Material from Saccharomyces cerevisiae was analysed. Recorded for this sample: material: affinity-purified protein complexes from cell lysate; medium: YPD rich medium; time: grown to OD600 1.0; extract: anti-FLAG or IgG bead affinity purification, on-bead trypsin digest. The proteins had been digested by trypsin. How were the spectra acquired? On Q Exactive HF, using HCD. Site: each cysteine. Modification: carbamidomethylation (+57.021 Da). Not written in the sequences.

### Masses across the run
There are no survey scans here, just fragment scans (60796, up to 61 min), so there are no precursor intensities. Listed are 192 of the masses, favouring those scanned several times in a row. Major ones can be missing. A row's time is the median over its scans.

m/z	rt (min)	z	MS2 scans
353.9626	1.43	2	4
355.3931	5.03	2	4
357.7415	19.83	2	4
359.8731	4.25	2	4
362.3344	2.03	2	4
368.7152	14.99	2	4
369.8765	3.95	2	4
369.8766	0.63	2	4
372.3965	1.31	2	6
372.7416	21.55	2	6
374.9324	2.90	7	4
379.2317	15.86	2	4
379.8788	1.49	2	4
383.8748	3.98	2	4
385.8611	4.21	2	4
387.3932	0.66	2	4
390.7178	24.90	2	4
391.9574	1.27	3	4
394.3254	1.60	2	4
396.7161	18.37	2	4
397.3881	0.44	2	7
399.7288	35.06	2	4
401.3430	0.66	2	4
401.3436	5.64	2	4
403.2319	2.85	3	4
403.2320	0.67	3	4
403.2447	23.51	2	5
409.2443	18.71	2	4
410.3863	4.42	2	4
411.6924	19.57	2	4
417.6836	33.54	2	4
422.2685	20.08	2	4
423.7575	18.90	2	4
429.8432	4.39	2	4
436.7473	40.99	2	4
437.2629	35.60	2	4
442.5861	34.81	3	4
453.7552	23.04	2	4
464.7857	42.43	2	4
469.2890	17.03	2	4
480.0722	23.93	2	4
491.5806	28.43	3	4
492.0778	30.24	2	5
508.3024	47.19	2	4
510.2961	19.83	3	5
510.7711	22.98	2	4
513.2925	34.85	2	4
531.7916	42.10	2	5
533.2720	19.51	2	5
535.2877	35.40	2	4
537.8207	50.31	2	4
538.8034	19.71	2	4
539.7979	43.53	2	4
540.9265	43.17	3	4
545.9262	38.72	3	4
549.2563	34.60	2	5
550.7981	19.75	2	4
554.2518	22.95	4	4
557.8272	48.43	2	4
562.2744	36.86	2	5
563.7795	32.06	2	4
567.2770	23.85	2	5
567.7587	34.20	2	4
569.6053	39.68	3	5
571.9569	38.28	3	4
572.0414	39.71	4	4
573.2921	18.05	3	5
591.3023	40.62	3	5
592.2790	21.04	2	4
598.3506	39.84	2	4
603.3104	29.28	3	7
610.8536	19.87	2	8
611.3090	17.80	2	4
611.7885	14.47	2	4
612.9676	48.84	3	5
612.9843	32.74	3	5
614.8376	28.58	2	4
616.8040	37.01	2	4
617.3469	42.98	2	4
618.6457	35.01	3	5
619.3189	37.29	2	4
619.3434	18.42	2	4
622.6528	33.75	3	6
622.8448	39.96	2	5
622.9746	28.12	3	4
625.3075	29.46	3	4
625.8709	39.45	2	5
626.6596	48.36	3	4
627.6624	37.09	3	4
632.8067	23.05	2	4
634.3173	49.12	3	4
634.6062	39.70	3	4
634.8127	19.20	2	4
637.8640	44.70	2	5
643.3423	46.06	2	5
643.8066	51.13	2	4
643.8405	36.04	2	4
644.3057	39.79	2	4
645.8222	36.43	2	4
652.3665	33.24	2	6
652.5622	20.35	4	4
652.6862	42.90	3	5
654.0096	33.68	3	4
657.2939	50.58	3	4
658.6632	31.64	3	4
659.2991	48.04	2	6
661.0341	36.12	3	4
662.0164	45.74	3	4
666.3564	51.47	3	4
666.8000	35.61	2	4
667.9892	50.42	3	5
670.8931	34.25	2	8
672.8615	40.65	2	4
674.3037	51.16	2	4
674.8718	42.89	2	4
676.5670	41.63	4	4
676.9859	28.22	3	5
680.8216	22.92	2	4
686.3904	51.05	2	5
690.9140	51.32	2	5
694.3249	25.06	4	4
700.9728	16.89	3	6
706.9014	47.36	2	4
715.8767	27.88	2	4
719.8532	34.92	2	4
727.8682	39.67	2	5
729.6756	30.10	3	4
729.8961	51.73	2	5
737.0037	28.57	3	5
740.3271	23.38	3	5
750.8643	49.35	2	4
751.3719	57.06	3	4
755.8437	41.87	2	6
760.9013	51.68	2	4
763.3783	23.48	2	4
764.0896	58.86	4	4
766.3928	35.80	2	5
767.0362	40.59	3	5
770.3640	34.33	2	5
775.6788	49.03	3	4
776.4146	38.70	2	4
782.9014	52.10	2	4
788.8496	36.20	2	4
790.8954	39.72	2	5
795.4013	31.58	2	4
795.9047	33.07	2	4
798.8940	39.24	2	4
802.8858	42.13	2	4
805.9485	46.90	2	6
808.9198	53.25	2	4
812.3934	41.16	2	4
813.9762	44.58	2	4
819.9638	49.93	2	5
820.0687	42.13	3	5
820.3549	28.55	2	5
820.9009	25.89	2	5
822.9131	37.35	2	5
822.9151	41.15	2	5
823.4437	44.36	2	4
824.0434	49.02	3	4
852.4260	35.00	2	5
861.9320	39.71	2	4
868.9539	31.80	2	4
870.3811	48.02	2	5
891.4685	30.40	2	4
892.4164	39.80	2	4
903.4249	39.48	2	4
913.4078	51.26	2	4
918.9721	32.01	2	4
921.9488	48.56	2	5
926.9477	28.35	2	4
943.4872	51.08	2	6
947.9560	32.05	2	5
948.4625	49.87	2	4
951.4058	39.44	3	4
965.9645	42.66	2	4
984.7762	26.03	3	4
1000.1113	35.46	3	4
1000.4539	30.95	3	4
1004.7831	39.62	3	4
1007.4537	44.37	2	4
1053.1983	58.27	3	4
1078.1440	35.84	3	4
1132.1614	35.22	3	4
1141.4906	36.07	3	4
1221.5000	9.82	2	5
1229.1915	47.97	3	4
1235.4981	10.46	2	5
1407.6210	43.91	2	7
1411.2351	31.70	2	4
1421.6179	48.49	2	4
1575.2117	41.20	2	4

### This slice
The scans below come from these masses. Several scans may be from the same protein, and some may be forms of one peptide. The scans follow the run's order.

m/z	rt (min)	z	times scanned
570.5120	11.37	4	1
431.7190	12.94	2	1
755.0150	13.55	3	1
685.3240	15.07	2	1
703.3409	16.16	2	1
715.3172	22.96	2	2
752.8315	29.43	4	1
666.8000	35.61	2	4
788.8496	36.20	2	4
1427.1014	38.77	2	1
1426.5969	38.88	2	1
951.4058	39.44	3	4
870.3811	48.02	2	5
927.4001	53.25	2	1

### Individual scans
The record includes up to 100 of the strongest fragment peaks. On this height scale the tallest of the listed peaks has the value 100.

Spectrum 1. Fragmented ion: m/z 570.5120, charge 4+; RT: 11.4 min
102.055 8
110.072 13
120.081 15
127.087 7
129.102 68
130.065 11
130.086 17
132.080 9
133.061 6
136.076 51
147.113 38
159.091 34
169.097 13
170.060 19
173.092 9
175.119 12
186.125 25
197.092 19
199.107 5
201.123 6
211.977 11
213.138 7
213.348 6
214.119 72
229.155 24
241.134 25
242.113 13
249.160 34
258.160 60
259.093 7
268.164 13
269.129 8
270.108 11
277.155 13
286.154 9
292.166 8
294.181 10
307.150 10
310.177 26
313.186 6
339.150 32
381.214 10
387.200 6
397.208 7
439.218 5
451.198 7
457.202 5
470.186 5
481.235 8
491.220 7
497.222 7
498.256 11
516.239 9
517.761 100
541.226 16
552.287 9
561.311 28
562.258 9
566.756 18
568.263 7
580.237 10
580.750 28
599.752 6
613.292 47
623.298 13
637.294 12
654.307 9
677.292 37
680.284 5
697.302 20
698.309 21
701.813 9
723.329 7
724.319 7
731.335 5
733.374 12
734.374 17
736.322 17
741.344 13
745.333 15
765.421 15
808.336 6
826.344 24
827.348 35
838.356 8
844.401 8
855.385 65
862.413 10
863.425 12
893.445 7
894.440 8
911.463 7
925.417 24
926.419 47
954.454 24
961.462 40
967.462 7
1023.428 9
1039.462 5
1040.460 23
Possible sequences:
  YKDESDREHLESLPEM(ox)ER - secure
Source protein: RNA polymerase-associated protein RTF1 (RTF1, P53064)
Fragment annotation: 136.08 immonium Y, 613.29 y5-CH4SO, 677.29 y5, 339.15 y5 2+, 580.75 b9 2+, 736.32 b12-H2O 2+, 745.33 b12 2+, 110.07 immonium H, 637.29 b10 2+, 175.12 y1, 307.15 y5-CH4SO 2+, 580.24 y4, 1023.43 b8, 701.81 b11 2+, 286.15 y2-H2O, 516.24 y4-CH4SO, 102.06 immonium E, 292.17 b2, 497.22 b12 3+, 451.20 y3, 387.20 y3-CH4SO

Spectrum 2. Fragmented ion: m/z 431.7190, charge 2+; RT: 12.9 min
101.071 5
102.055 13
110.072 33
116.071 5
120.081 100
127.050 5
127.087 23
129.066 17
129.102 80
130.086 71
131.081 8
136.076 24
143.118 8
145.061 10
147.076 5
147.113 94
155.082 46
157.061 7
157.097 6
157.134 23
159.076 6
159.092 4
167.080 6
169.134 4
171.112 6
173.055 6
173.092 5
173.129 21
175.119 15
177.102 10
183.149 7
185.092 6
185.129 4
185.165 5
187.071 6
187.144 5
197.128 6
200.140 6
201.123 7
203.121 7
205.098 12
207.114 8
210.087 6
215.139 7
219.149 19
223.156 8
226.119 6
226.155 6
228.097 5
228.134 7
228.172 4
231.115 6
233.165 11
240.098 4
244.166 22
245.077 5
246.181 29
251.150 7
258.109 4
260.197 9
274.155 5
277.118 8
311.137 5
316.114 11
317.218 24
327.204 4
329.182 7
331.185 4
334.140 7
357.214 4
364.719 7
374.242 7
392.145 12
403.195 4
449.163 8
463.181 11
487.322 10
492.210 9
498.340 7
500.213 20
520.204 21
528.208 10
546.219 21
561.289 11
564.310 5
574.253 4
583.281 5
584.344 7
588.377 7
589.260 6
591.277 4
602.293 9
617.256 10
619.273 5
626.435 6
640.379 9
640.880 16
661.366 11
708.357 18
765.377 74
Possible sequences:
  PGFEDAVK - secure
Source protein: RNA polymerase-associated protein RTF1 (RTF1, P53064)
Fragment annotation: 120.08 immonium F, 147.11 y1, 129.10 y1-H2O, 765.38 y7, 130.09 y1-NH3, 155.08 b2, 246.18 y2, 317.22 y3, 127.09 a2, 546.22 b5, 708.36 y6, 102.06 immonium E, 392.15 FED internal, 561.29 y5, 316.11 EDA internal, 463.18 FEDA internal, 617.26 b6, 528.21 b5-H2O, 334.14 GFE internal, 589.26 a6, 274.16 a3, 228.17 y2-H2O

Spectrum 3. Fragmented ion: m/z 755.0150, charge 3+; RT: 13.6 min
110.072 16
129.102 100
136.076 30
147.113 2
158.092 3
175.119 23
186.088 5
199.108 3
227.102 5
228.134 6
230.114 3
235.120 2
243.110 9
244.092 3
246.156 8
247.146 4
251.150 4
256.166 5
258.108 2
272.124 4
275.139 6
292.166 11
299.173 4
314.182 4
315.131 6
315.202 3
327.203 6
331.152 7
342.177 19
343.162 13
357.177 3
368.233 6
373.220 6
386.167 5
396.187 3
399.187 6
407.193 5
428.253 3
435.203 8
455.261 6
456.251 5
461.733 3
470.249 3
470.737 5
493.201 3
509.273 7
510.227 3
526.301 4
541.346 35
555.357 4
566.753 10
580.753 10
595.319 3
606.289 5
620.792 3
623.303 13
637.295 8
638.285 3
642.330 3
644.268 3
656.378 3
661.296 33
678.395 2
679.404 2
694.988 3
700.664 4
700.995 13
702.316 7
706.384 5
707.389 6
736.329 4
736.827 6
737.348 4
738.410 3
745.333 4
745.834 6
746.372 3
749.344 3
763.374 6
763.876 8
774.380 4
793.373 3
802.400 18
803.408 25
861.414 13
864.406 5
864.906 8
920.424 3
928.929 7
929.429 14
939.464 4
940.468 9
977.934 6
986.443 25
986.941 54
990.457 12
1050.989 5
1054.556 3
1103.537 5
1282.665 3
Relative to scan 1, the neutral mass is about 16.00 Da lighter. The peaks in common include that scan's b2, b9 2+, b10 2+, b12 2+ and y1. Moved by the same mass, divided by the ion's charge: that scan's y3 to 435.20, y5 to 661.30, y5 2+ to 331.15.
Possible sequences:
  YKDESDREHLESLPEMER - secure
Source protein: RNA polymerase-associated protein RTF1 (RTF1, P53064)
Fragment annotation: 986.94 y16 2+ isotope, 661.30 y5, 136.08 immonium Y, 986.44 y16 2+, 175.12 y1, 110.07 immonium H, 929.43 y15 2+ isotope, 861.41 y7, 990.46 y8, 292.17 b2, 580.75 b9 2+, 435.20 y3, 864.91 y14 2+ isotope, 763.88 y12 2+ isotope, 637.30 b10 2+, 928.93 y15 2+, 331.15 y5 2+, 275.14 b2-NH3, 977.93 y16-NH3 2+, 736.83 b12-H2O 2+ isotope, 763.37 y12 2+, 745.83 b12 2+ isotope, 407.19 b3, 864.41 y14 2+, 1103.54 y9, 736.33 b12-H2O 2+, 700.66 y17 3+, 745.33 b12 2+, 774.38 y6, 158.09 y1-NH3, 644.27 y5-NH3, 749.34 p-NH3 3+

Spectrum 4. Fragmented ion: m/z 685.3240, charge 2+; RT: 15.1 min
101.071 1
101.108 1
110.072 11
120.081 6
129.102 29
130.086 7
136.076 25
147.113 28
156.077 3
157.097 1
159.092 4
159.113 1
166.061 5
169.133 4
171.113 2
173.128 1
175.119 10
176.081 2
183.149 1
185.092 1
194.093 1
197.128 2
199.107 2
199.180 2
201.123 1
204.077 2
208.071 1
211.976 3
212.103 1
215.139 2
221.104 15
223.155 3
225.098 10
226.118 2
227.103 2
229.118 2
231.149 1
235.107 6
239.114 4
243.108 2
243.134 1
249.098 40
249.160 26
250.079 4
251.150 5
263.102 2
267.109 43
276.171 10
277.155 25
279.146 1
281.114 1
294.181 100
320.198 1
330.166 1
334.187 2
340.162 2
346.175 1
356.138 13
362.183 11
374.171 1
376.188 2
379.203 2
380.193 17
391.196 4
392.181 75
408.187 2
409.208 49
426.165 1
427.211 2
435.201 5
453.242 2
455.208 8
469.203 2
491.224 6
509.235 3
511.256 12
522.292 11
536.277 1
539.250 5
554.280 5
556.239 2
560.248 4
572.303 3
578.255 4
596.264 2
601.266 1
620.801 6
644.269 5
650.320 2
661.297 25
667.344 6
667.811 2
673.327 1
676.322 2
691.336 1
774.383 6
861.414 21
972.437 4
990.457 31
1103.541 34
Against scan 3, this peptide measures about 893.39 Da lighter. The peaks in common include that scan's y1, y3, y5, y6, y7, y8 and y9.
Possible sequences:
  EHLESLPEMER - secure
Source protein: RNA polymerase-associated protein RTF1 (RTF1, P53064)
Fragment annotation: 267.11 b2, 249.10 b2-H2O, 1103.54 y9, 990.46 y8, 661.30 y5, 861.41 y7, 380.19 b3, 110.07 immonium H, 362.18 b3-H2O, 175.12 y1, 491.22 b4-H2O, 774.38 y6, 620.80 y10 2+, 435.20 y3, 644.27 y5-NH3, 578.26 b5-H2O, 239.11 a2, 972.44 y8-H2O, 509.24 b4, 676.32 p-H2O 2+, 596.26 b5, 691.34 b6-H2O, 330.17 LES internal, 346.18 b6-H2O 2+

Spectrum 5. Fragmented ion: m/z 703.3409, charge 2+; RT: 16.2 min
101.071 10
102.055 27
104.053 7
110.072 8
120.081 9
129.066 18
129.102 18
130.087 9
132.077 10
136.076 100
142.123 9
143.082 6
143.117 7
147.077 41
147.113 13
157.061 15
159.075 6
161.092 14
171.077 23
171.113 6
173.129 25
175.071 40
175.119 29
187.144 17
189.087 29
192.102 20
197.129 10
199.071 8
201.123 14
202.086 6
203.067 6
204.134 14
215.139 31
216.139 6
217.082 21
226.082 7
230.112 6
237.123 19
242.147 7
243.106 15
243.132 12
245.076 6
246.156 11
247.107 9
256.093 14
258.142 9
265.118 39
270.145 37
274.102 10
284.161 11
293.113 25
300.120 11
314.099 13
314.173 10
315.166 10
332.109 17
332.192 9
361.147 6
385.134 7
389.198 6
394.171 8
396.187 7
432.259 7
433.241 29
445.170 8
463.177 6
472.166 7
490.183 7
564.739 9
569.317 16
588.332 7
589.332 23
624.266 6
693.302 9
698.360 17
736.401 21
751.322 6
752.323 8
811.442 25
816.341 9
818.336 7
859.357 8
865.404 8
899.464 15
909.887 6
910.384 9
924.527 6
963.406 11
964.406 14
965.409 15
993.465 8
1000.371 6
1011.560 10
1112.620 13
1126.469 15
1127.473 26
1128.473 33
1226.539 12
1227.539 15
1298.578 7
Possible sequences:
  YTNQYFGVTQGK - secure
Source protein: RNA polymerase-associated protein RTF1 (RTF1, P53064)
Fragment annotation: 136.08 immonium Y, 265.12 b2, 433.24 y4, 589.33 y6, 736.40 y7, 237.12 a2, 129.10 y1-H2O, 899.46 y8, 204.13 y2, 147.11 y1, 101.07 immonium Q, 315.17 y3-NH3, 130.09 y1-NH3, 332.19 y3, 247.11 b2-H2O, 120.08 immonium F, 361.15 b3-H2O

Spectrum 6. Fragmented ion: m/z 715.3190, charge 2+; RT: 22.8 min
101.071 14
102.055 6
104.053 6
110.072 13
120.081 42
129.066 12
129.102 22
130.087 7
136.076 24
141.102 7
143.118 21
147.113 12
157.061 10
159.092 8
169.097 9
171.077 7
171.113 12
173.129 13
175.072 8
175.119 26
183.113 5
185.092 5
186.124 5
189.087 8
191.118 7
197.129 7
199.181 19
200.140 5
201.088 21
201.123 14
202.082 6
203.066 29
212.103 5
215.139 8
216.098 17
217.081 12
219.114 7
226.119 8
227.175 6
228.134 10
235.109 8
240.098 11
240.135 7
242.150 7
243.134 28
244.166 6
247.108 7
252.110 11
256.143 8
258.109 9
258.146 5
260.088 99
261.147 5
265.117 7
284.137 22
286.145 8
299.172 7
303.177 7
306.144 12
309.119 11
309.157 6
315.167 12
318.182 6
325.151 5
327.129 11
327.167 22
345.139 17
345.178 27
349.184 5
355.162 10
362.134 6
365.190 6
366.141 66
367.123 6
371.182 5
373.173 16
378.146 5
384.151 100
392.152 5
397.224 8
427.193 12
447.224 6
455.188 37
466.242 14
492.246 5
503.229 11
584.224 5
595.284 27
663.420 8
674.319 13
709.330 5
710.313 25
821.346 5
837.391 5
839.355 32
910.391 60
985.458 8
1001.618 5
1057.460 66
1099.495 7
Possible sequences:
  SDGLFAEDEYQR - probable
Source protein: RNA polymerase-associated protein RTF1 (RTF1, P53064)
Fragment annotation: 260.09 b3, 1057.46 y8, 910.39 y7, 120.08 immonium F, 839.36 y6, 203.07 b2, 345.18 a4, 595.28 y4, 175.12 y1, 710.31 y5, 136.08 immonium Y, 373.17 b4, 101.07 immonium Q, 466.24 y3, 355.16 b4-H2O, 175.07 a2, 303.18 y2, 102.06 immonium E, 318.18 GLF internal, 821.35 y6-H2O

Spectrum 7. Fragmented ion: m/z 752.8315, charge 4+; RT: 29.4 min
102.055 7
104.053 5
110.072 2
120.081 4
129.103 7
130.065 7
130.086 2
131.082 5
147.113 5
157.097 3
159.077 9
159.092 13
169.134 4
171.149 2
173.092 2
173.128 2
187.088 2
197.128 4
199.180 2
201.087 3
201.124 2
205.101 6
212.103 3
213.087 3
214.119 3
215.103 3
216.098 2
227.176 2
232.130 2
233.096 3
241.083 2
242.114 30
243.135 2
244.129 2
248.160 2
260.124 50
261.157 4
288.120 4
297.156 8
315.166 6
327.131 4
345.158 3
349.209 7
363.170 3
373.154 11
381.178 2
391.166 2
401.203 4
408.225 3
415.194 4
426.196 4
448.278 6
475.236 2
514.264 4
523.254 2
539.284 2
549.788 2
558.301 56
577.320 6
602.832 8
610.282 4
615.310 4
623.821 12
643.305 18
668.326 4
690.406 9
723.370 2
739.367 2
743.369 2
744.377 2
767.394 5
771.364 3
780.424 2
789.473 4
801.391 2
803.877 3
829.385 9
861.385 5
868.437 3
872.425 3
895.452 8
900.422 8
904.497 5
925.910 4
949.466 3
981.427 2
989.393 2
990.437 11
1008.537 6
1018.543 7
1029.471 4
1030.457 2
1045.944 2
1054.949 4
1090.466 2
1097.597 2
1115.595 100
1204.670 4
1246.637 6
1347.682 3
Possible sequences:
  REEVEWAEEEDEQDREPEISDFNK - secure
Source protein: RNA polymerase-associated protein RTF1 (RTF1, P53064)
Fragment annotation: 643.31 b5, 159.09 immonium W, 990.44 y16 2+, 829.39 b6, 900.42 b7, 129.10 y1-H2O, 102.06 immonium E, 861.39 y14 2+, 147.11 y1, 131.08 y2 2+, 1029.47 b8, 925.91 y15 2+, 610.28 y5, 415.19 b3, 514.26 b4, 261.16 y2, 120.08 immonium F, 615.31 a5, 1054.95 y17 2+, 408.23 y3, 872.43 a7, 803.88 y13 2+, 949.47 y8, 1090.47 y18 2+, 1045.94 y17-H2O 2+, 723.37 y6, 244.13 y2-NH3, 475.24 y8 2+, 523.25 y4, 801.39 a6, 130.09 y1-NH3, 981.43 y16-H2O 2+

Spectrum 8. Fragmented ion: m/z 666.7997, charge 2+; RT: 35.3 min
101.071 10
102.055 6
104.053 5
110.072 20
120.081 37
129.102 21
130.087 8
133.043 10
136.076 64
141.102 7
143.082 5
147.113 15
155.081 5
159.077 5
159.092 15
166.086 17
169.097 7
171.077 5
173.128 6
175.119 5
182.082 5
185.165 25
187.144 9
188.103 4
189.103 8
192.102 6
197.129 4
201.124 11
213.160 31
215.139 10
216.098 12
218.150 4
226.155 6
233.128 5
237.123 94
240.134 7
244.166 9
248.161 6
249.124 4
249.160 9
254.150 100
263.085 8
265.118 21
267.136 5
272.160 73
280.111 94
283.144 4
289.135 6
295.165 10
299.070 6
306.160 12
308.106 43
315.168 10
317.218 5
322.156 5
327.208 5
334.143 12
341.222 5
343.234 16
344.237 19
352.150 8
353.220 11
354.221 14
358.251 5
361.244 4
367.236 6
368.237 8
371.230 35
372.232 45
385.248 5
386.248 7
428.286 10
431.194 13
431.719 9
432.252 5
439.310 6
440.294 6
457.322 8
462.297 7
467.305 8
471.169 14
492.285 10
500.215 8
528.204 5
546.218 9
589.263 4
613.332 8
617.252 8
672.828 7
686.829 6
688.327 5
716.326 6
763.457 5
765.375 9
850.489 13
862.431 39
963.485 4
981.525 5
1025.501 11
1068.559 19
Compared with scan 2, the neutral mass is about 470.16 Da heavier. Shared peaks include scan 2's y1, y3 and y7.
Possible sequences:
  CFYPGFEDAVK - probable
Source protein: RNA polymerase-associated protein RTF1 (RTF1, P53064)
Fragment annotation: 280.11 a2, 136.08 immonium Y, 308.11 b2, 862.43 y8, 120.08 immonium F, 129.10 y1-H2O, 147.11 y1, 471.17 b3, 431.19 PGFE internal, 334.14 GFE internal, 1025.50 y9, 133.04 a1, 546.22 PGFED internal, 431.72 y8 2+, 765.38 y7, 130.09 y1-NH3, 617.25 PGFEDA internal, 102.06 immonium E, 317.22 y3

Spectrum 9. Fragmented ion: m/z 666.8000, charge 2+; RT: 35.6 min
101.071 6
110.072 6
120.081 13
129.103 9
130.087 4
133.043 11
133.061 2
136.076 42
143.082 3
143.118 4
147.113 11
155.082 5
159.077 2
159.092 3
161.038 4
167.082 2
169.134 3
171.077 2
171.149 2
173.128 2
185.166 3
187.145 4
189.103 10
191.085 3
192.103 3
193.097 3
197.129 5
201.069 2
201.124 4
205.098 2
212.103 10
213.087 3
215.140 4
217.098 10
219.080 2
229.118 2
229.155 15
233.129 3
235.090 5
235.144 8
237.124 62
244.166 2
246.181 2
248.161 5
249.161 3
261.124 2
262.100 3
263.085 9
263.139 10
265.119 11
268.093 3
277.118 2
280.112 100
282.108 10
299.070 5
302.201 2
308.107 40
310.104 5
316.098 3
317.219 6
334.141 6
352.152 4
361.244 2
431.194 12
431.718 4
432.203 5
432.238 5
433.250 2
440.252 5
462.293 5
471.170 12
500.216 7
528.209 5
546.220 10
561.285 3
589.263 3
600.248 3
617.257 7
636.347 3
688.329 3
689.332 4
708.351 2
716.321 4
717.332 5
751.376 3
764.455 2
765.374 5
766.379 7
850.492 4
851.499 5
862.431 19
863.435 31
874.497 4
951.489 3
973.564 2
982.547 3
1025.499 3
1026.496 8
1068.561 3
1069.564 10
Same precursor as scan 8 and at about the same time. The peaks in common include that scan's b2, b3, y1, y3, y7, y8, y8 2+ and y9.
Possible sequences:
  CFYPGFEDAVK - secure
Source protein: RNA polymerase-associated protein RTF1 (RTF1, P53064)
Fragment annotation: 280.11 a2, 136.08 immonium Y, 308.11 b2, 862.43 y8, 229.16 y2-NH3, 120.08 immonium F, 431.19 PGFE internal, 471.17 b3, 147.11 y1, 133.04 a1, 546.22 PGFED internal, 129.10 y1-H2O, 617.26 PGFEDA internal, 334.14 GFE internal, 317.22 y3, 765.37 y7, 432.24 y4, 130.09 y1-NH3, 431.72 y8 2+, 561.29 y5, 1025.50 y9, 708.35 y6, 246.18 y2

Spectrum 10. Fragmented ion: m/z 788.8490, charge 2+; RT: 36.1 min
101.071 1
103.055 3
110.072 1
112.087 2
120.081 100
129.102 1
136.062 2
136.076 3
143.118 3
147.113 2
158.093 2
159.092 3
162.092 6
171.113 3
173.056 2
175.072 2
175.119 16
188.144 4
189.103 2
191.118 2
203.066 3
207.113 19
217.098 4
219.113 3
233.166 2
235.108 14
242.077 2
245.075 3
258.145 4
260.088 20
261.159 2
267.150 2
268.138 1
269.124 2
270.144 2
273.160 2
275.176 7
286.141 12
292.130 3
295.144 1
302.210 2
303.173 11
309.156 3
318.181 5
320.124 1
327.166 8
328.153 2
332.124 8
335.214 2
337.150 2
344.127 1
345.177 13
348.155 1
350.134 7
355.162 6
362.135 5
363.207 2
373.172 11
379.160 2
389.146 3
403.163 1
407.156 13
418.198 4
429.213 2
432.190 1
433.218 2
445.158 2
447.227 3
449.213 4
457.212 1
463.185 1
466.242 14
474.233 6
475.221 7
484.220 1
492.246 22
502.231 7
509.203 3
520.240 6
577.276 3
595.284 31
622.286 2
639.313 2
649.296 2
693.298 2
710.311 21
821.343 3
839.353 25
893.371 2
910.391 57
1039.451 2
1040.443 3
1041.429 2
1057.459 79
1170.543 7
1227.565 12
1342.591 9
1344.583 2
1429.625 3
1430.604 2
Compared with scan 6, this peptide measures about 147.06 Da heavier. Recurring here: that scan's y1, y3, y4, y5, y6, y7 and y8. Moved by the same mass: scan 6's b2 to 350.13 (b3 here), b3 to 407.16 (b4 here), b4 to 520.24 (b5 here).
Possible sequences:
  FSDGLFAEDEYQR - secure
Source protein: RNA polymerase-associated protein RTF1 (RTF1, P53064)
Fragment annotation: 120.08 immonium F, 1057.46 y8, 910.39 y7, 595.28 y4, 839.35 y6, 492.25 a5, 710.31 y5, 260.09 SDG internal, 207.11 a2, 175.12 y1, 466.24 y3, 235.11 b2, 407.16 b4, 1227.57 y10, 286.14 DGL internal, 373.17 SDGL internal, 1342.59 y11, 332.12 b3-H2O, 1170.54 y9, 350.13 b3, 502.23 b5-H2O, 520.24 b5, 318.18 GLF internal, 217.10 b2-H2O, 449.21 y3-NH3, 219.11 FA internal, 143.12 GL-CO internal, 389.15 b4-H2O, 821.34 y6-H2O, 171.11 GL internal, 1429.63 y12, 136.08 immonium Y, 203.07 SD internal, 245.08 ED internal, 577.28 y4-H2O, 292.13 YQ internal, 261.16 LF internal, 191.12 FA-CO internal, 379.16 a4, 1039.45 y8-H2O, 233.17 LF-CO internal, 242.08 SDG-H2O internal, 893.37 y7-NH3, 158.09 y1-NH3, 175.07 SD-CO internal, 649.30 b6-H2O, 445.16 AEDE internal, 112.09 immonium R-NH3, 173.06 DG internal, 101.07 immonium Q, 348.16 FAE internal, 463.19 FAED internal

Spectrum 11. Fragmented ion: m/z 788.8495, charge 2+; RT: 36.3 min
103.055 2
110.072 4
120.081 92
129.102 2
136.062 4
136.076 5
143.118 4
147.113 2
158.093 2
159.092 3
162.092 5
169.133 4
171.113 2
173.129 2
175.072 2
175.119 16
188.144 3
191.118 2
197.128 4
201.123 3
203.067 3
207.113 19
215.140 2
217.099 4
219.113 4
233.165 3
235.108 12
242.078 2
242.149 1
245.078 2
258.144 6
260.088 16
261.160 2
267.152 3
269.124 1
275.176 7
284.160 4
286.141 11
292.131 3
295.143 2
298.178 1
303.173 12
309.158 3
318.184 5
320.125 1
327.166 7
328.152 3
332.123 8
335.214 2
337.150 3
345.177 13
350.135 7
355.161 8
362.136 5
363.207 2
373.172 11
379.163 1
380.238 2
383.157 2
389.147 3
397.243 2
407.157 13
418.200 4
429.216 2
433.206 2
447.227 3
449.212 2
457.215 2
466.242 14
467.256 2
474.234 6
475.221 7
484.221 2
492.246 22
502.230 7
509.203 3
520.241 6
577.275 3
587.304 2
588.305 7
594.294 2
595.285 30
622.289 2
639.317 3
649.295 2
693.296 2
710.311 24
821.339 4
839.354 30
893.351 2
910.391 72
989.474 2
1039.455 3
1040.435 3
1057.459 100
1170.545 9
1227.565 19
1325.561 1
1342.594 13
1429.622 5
Same precursor as scan 10 and at about the same time. The peaks in common include scan 10's y5, y6, y7, y8, y9, y10, y11 and y12.
Possible sequences:
  FSDGLFAEDEYQR - secure
Source protein: RNA polymerase-associated protein RTF1 (RTF1, P53064)
Fragment annotation: 1057.46 y8, 120.08 immonium F, 910.39 y7, 595.29 y4, 839.35 y6, 710.31 y5, 492.25 a5, 1227.57 y10, 207.11 a2, 175.12 y1, 260.09 SDG internal, 466.24 y3, 1342.59 y11, 407.16 b4, 235.11 b2, 286.14 DGL internal, 373.17 SDGL internal, 1170.55 y9, 332.12 b3-H2O, 502.23 b5-H2O, 350.14 b3, 520.24 b5, 318.18 GLF internal, 1429.62 y12, 136.08 immonium Y, 143.12 GL-CO internal, 217.10 b2-H2O, 821.34 y6-H2O, 219.11 FA internal, 1040.44 y8-NH3, 1039.46 y8-H2O, 389.15 b4-H2O, 577.28 y4-H2O, 292.13 YQ internal, 203.07 SD internal, 233.17 LF-CO internal, 171.11 GL internal, 433.21 DGLF internal, 449.21 y3-NH3, 158.09 y1-NH3, 261.16 LF internal, 649.30 b6-H2O, 242.08 SDG-H2O internal, 245.08 ED internal, 191.12 FA-CO internal, 175.07 SD-CO internal, 379.16 a4, 1325.56 y11-NH3

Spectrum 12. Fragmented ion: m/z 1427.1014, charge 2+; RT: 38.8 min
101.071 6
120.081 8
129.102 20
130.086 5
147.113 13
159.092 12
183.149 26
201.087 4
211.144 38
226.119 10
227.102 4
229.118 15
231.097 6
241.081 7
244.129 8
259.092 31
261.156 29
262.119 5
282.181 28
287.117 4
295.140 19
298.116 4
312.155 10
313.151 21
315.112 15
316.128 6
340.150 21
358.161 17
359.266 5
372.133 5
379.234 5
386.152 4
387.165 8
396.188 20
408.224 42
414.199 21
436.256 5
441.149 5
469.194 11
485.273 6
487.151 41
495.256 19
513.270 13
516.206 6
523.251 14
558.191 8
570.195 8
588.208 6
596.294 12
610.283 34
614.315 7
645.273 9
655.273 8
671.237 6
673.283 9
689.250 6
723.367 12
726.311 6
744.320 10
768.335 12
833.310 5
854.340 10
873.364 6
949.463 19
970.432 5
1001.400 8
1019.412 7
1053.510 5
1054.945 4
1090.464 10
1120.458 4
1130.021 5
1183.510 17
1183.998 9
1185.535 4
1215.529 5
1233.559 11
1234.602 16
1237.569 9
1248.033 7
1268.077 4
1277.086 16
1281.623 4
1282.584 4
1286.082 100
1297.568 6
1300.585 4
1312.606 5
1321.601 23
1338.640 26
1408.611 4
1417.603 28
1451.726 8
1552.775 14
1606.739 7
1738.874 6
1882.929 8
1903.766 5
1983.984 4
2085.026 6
Possible sequences:
  EEVEWAEEEDEQDREPEISDFNK with an M+1 precursor - secure
Source protein: RNA polymerase-associated protein RTF1 (RTF1, P53064)
Fragment annotation: 408.22 y3, 610.28 y5, 259.09 b2, 261.16 y2, 1417.60 p-H2O 2+, 340.15 b3-H2O, 129.10 y1-H2O, 949.46 y8, 358.16 b3, 1183.51 y19 2+, 1234.60 y10, 523.25 y4, 147.11 y1, 159.09 immonium W, 723.37 y6, 469.19 b4-H2O, 744.32 b6, 1090.46 y18 2+, 673.28 b5, 244.13 y2-NH3, 655.27 b5-H2O, 120.08 immonium F, 387.17 EWA internal, 241.08 b2-H2O, 1606.74 y13, 1248.03 y20 2+, 516.21 EWAE internal, 1297.57 y21 2+, 231.10 a2, 726.31 b6-H2O, 873.36 b7, 101.07 immonium Q, 130.09 y1-NH3, 1054.95 y17 2+

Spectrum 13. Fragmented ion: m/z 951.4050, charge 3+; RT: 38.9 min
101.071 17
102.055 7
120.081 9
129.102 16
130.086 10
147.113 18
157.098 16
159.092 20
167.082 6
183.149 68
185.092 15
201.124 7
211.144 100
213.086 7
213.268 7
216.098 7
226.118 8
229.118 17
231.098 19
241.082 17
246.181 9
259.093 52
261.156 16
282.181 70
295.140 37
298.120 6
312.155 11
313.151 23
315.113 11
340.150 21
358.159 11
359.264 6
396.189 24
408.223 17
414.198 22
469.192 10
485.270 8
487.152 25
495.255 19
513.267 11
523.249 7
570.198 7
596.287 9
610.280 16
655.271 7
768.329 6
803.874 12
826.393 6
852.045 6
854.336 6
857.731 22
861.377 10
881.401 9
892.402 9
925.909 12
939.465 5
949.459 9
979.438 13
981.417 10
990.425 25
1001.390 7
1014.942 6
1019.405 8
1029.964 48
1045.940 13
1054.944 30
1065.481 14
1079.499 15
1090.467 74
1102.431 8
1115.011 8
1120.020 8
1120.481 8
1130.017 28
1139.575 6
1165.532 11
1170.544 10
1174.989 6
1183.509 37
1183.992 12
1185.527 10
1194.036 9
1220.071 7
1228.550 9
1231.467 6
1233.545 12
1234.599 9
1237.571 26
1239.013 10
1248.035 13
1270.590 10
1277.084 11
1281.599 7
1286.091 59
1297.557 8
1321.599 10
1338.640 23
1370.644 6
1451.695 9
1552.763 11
Relative to scan 7, the neutral mass is about 156.10 Da lighter. Shared peaks include that scan's y5, y8, y13 2+, y14 2+, y15 2+, y16 2+, y17 2+ and y18 2+. Moved by the same mass: that scan's b3 to 259.09 (b2 here), b4 to 358.16 (b3 here).
Possible sequences:
  EEVEWAEEEDEQDREPEISDFNK - secure
Source protein: RNA polymerase-associated protein RTF1 (RTF1, P53064)
Fragment annotation: 1090.47 y18 2+, 259.09 b2, 1183.51 y19 2+, 1054.94 y17 2+, 990.43 y16 2+, 340.15 b3-H2O, 159.09 immonium W, 231.10 a2, 147.11 y1, 241.08 b2-H2O, 101.07 immonium Q, 408.22 y3, 129.10 y1-H2O, 610.28 y5, 261.16 y2, 1045.94 y17-H2O 2+, 1248.04 y20 2+, 803.87 y13 2+, 925.91 y15 2+, 358.16 b3, 1239.01 y20-H2O 2+, 469.19 b4-H2O, 861.38 y14 2+, 981.42 y16-H2O 2+, 130.09 y1-NH3, 120.08 immonium F, 1234.60 y10, 949.46 y8, 1297.56 y21 2+, 102.06 a1, 655.27 b5-H2O, 523.25 y4, 1174.99 y19-NH3 2+

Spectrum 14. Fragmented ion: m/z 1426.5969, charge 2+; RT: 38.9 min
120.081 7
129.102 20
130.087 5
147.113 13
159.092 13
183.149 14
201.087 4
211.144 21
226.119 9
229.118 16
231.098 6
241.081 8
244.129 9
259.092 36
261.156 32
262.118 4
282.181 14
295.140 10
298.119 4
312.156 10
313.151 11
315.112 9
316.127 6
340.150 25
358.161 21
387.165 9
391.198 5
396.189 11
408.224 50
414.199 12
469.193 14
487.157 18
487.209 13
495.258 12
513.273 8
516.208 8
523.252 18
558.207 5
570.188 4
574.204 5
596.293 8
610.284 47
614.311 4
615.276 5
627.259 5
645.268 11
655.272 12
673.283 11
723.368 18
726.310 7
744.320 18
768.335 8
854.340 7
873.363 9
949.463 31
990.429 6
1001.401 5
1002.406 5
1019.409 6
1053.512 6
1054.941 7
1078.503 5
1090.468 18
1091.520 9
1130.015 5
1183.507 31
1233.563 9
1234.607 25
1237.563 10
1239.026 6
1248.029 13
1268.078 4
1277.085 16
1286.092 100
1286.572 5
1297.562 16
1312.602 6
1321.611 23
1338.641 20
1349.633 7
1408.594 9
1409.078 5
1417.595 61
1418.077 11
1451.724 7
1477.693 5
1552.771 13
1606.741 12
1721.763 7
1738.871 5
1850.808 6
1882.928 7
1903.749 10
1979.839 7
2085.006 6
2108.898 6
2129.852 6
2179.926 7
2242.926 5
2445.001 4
Same neutral mass as scan 13, in a different charge state and at about the same time. Recurring here: scan 13's y8, y10, y16 2+, y17 2+, y18 2+, y19 2+, y20 2+ and y21 2+.
Possible sequences:
  EEVEWAEEEDEQDREPEISDFNK - probable
Source protein: RNA polymerase-associated protein RTF1 (RTF1, P53064)
Fragment annotation: 1417.60 p-H2O 2+, 408.22 y3, 610.28 y5, 259.09 b2, 261.16 y2, 1183.51 y19 2+, 949.46 y8, 1234.61 y10, 340.15 b3-H2O, 358.16 b3, 129.10 y1-H2O, 744.32 b6, 523.25 y4, 1090.47 y18 2+, 723.37 y6, 229.12 EV internal, 1297.56 y21 2+, 469.19 b4-H2O, 487.21 b4, 1248.03 y20 2+, 159.09 immonium W, 147.11 y1, 1606.74 y13, 655.27 b5-H2O, 673.28 b5, 1903.75 b15, 244.13 y2-NH3, 873.36 b7, 387.17 EWA internal, 241.08 b2-H2O, 516.21 EWAE internal, 726.31 b6-H2O, 120.08 immonium F, 1054.94 y17 2+, 1721.76 y14, 2179.93 y18, 1349.63 y11, 1979.84 y16, 231.10 a2, 316.13 EW internal, 990.43 y16 2+, 2129.85 b17, 2108.90 y17, 1850.81 y15, 1239.03 y20-H2O 2+, 1002.41 b8, 130.09 y1-NH3, 2242.93 b18, 1078.50 y9, 391.20 y3-NH3, 1477.69 y12, 2445.00 b20, 201.09 AE internal, 262.12 FN internal, 298.12 EW-H2O internal

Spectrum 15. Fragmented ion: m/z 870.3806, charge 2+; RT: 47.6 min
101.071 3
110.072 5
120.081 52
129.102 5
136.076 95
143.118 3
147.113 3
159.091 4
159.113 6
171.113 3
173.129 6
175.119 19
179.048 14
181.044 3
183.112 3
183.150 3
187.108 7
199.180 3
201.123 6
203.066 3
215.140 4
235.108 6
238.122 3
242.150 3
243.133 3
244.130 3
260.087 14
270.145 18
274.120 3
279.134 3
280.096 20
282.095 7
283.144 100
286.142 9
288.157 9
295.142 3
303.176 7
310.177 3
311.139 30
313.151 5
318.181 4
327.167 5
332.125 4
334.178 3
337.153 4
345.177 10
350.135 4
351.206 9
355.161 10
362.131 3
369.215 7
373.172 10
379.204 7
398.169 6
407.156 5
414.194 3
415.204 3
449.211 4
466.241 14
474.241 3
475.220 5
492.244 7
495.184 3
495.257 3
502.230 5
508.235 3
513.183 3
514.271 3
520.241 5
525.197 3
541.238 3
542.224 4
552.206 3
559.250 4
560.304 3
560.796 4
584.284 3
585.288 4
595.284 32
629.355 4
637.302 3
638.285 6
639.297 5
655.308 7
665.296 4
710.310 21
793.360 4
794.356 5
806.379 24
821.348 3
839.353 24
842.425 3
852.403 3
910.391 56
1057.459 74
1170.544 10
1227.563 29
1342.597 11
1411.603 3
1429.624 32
Against scan 11, the neutral mass is about 163.06 Da heavier. Shared peaks include that scan's y5, y6, y7, y8, y9, y10, y11 and y12. Shifted by that mass: that scan's b2 to 398.17 (b3 here).
Possible sequences:
  YFSDGLFAEDEYQR - secure
Source protein: RNA polymerase-associated protein RTF1 (RTF1, P53064)
Fragment annotation: 283.14 a2, 136.08 immonium Y, 1057.46 y8, 910.39 y7, 120.08 immonium F, 1429.62 y12, 595.28 y4, 311.14 b2, 1227.56 y10, 839.35 y6, 710.31 y5, 175.12 y1, 466.24 y3, 260.09 SDG internal, 1342.60 y11, 373.17 SDGL internal, 1170.54 y9, 286.14 DGL internal, 303.18 y2, 398.17 b3, 235.11 FS internal, 407.16 FSDG internal, 665.30 b6-H2O, 318.18 GLF internal, 350.14 FSD internal, 332.13 FSD-H2O internal, 449.21 y3-NH3, 101.07 immonium Q, 821.35 y6-H2O, 1411.60 y12-H2O, 171.11 GL internal, 143.12 GL-CO internal, 203.07 SD internal, 552.21 b5-H2O, 495.18 b4-H2O

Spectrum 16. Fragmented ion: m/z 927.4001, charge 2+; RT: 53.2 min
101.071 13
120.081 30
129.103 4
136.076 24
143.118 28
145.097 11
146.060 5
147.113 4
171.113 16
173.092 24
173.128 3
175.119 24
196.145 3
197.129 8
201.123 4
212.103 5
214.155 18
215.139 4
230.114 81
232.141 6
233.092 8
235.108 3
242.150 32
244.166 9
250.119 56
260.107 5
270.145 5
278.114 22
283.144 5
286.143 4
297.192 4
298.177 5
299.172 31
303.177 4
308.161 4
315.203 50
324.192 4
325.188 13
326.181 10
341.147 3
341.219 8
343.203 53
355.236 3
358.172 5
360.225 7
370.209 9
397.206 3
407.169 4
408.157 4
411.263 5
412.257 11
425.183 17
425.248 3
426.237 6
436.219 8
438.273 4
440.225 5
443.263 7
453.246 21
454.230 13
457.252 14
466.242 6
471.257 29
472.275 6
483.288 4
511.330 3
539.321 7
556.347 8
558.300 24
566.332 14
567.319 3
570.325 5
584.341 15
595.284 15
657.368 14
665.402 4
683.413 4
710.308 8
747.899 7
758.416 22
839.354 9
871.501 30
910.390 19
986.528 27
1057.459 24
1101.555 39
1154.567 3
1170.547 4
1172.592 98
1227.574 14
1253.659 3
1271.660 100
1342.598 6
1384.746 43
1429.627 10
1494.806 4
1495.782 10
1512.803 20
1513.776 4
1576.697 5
Against scan 15, the neutral mass is about 114.04 Da heavier. Shared peaks include that scan's y5, y6, y7, y8, y9, y10, y11 and y12. Shifted by that mass: scan 15's b2 to 425.18 (b3 here).
Possible sequences:
  NYFSDGLFAEDEYQR - secure
Source protein: RNA polymerase-associated protein RTF1 (RTF1, P53064)
Fragment annotation: 250.12 a2, 120.08 immonium F, 175.12 y1, 136.08 immonium Y, 1057.46 y8, 278.11 b2, 910.39 y7, 425.18 b3, 595.28 y4, 1227.57 y10, 101.07 immonium Q, 1429.63 y12, 839.35 y6, 710.31 y5, 466.24 y3, 1342.60 y11, 1576.70 y13, 260.11 b2-H2O, 408.16 b3-NH3, 407.17 b3-H2O, 1170.55 y9, 303.18 y2

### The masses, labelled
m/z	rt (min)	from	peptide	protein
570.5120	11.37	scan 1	YKDESDREHLESLPEM(ox)ER	RTF1
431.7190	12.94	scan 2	PGFEDAVK	RTF1
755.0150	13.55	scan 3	YKDESDREHLESLPEMER	RTF1
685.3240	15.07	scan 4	EHLESLPEMER	RTF1
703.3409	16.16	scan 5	YTNQYFGVTQGK	RTF1
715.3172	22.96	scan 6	SDGLFAEDEYQR	RTF1
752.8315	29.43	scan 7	REEVEWAEEEDEQDREPEISDFNK	RTF1
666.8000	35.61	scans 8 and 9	CFYPGFEDAVK	RTF1
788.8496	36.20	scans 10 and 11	FSDGLFAEDEYQR	RTF1
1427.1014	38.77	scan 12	EEVEWAEEEDEQDREPEISDFNK with an M+1 precursor	RTF1
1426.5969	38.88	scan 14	EEVEWAEEEDEQDREPEISDFNK	RTF1
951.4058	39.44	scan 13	EEVEWAEEEDEQDREPEISDFNK	RTF1
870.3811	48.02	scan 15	YFSDGLFAEDEYQR	RTF1
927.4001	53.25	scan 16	NYFSDGLFAEDEYQR	RTF1

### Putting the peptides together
- Scans 1, 2, 3, 4, 5, 6, 7, 8, 9, 10, 11, 12, 13, 14, 15 and 16: 11 peptides of RNA polymerase-associated protein RTF1 (RTF1, P53064). These scans cover residues 86-103, 223-246, 258-268, 307-318 and 326-340 of its 558 residues.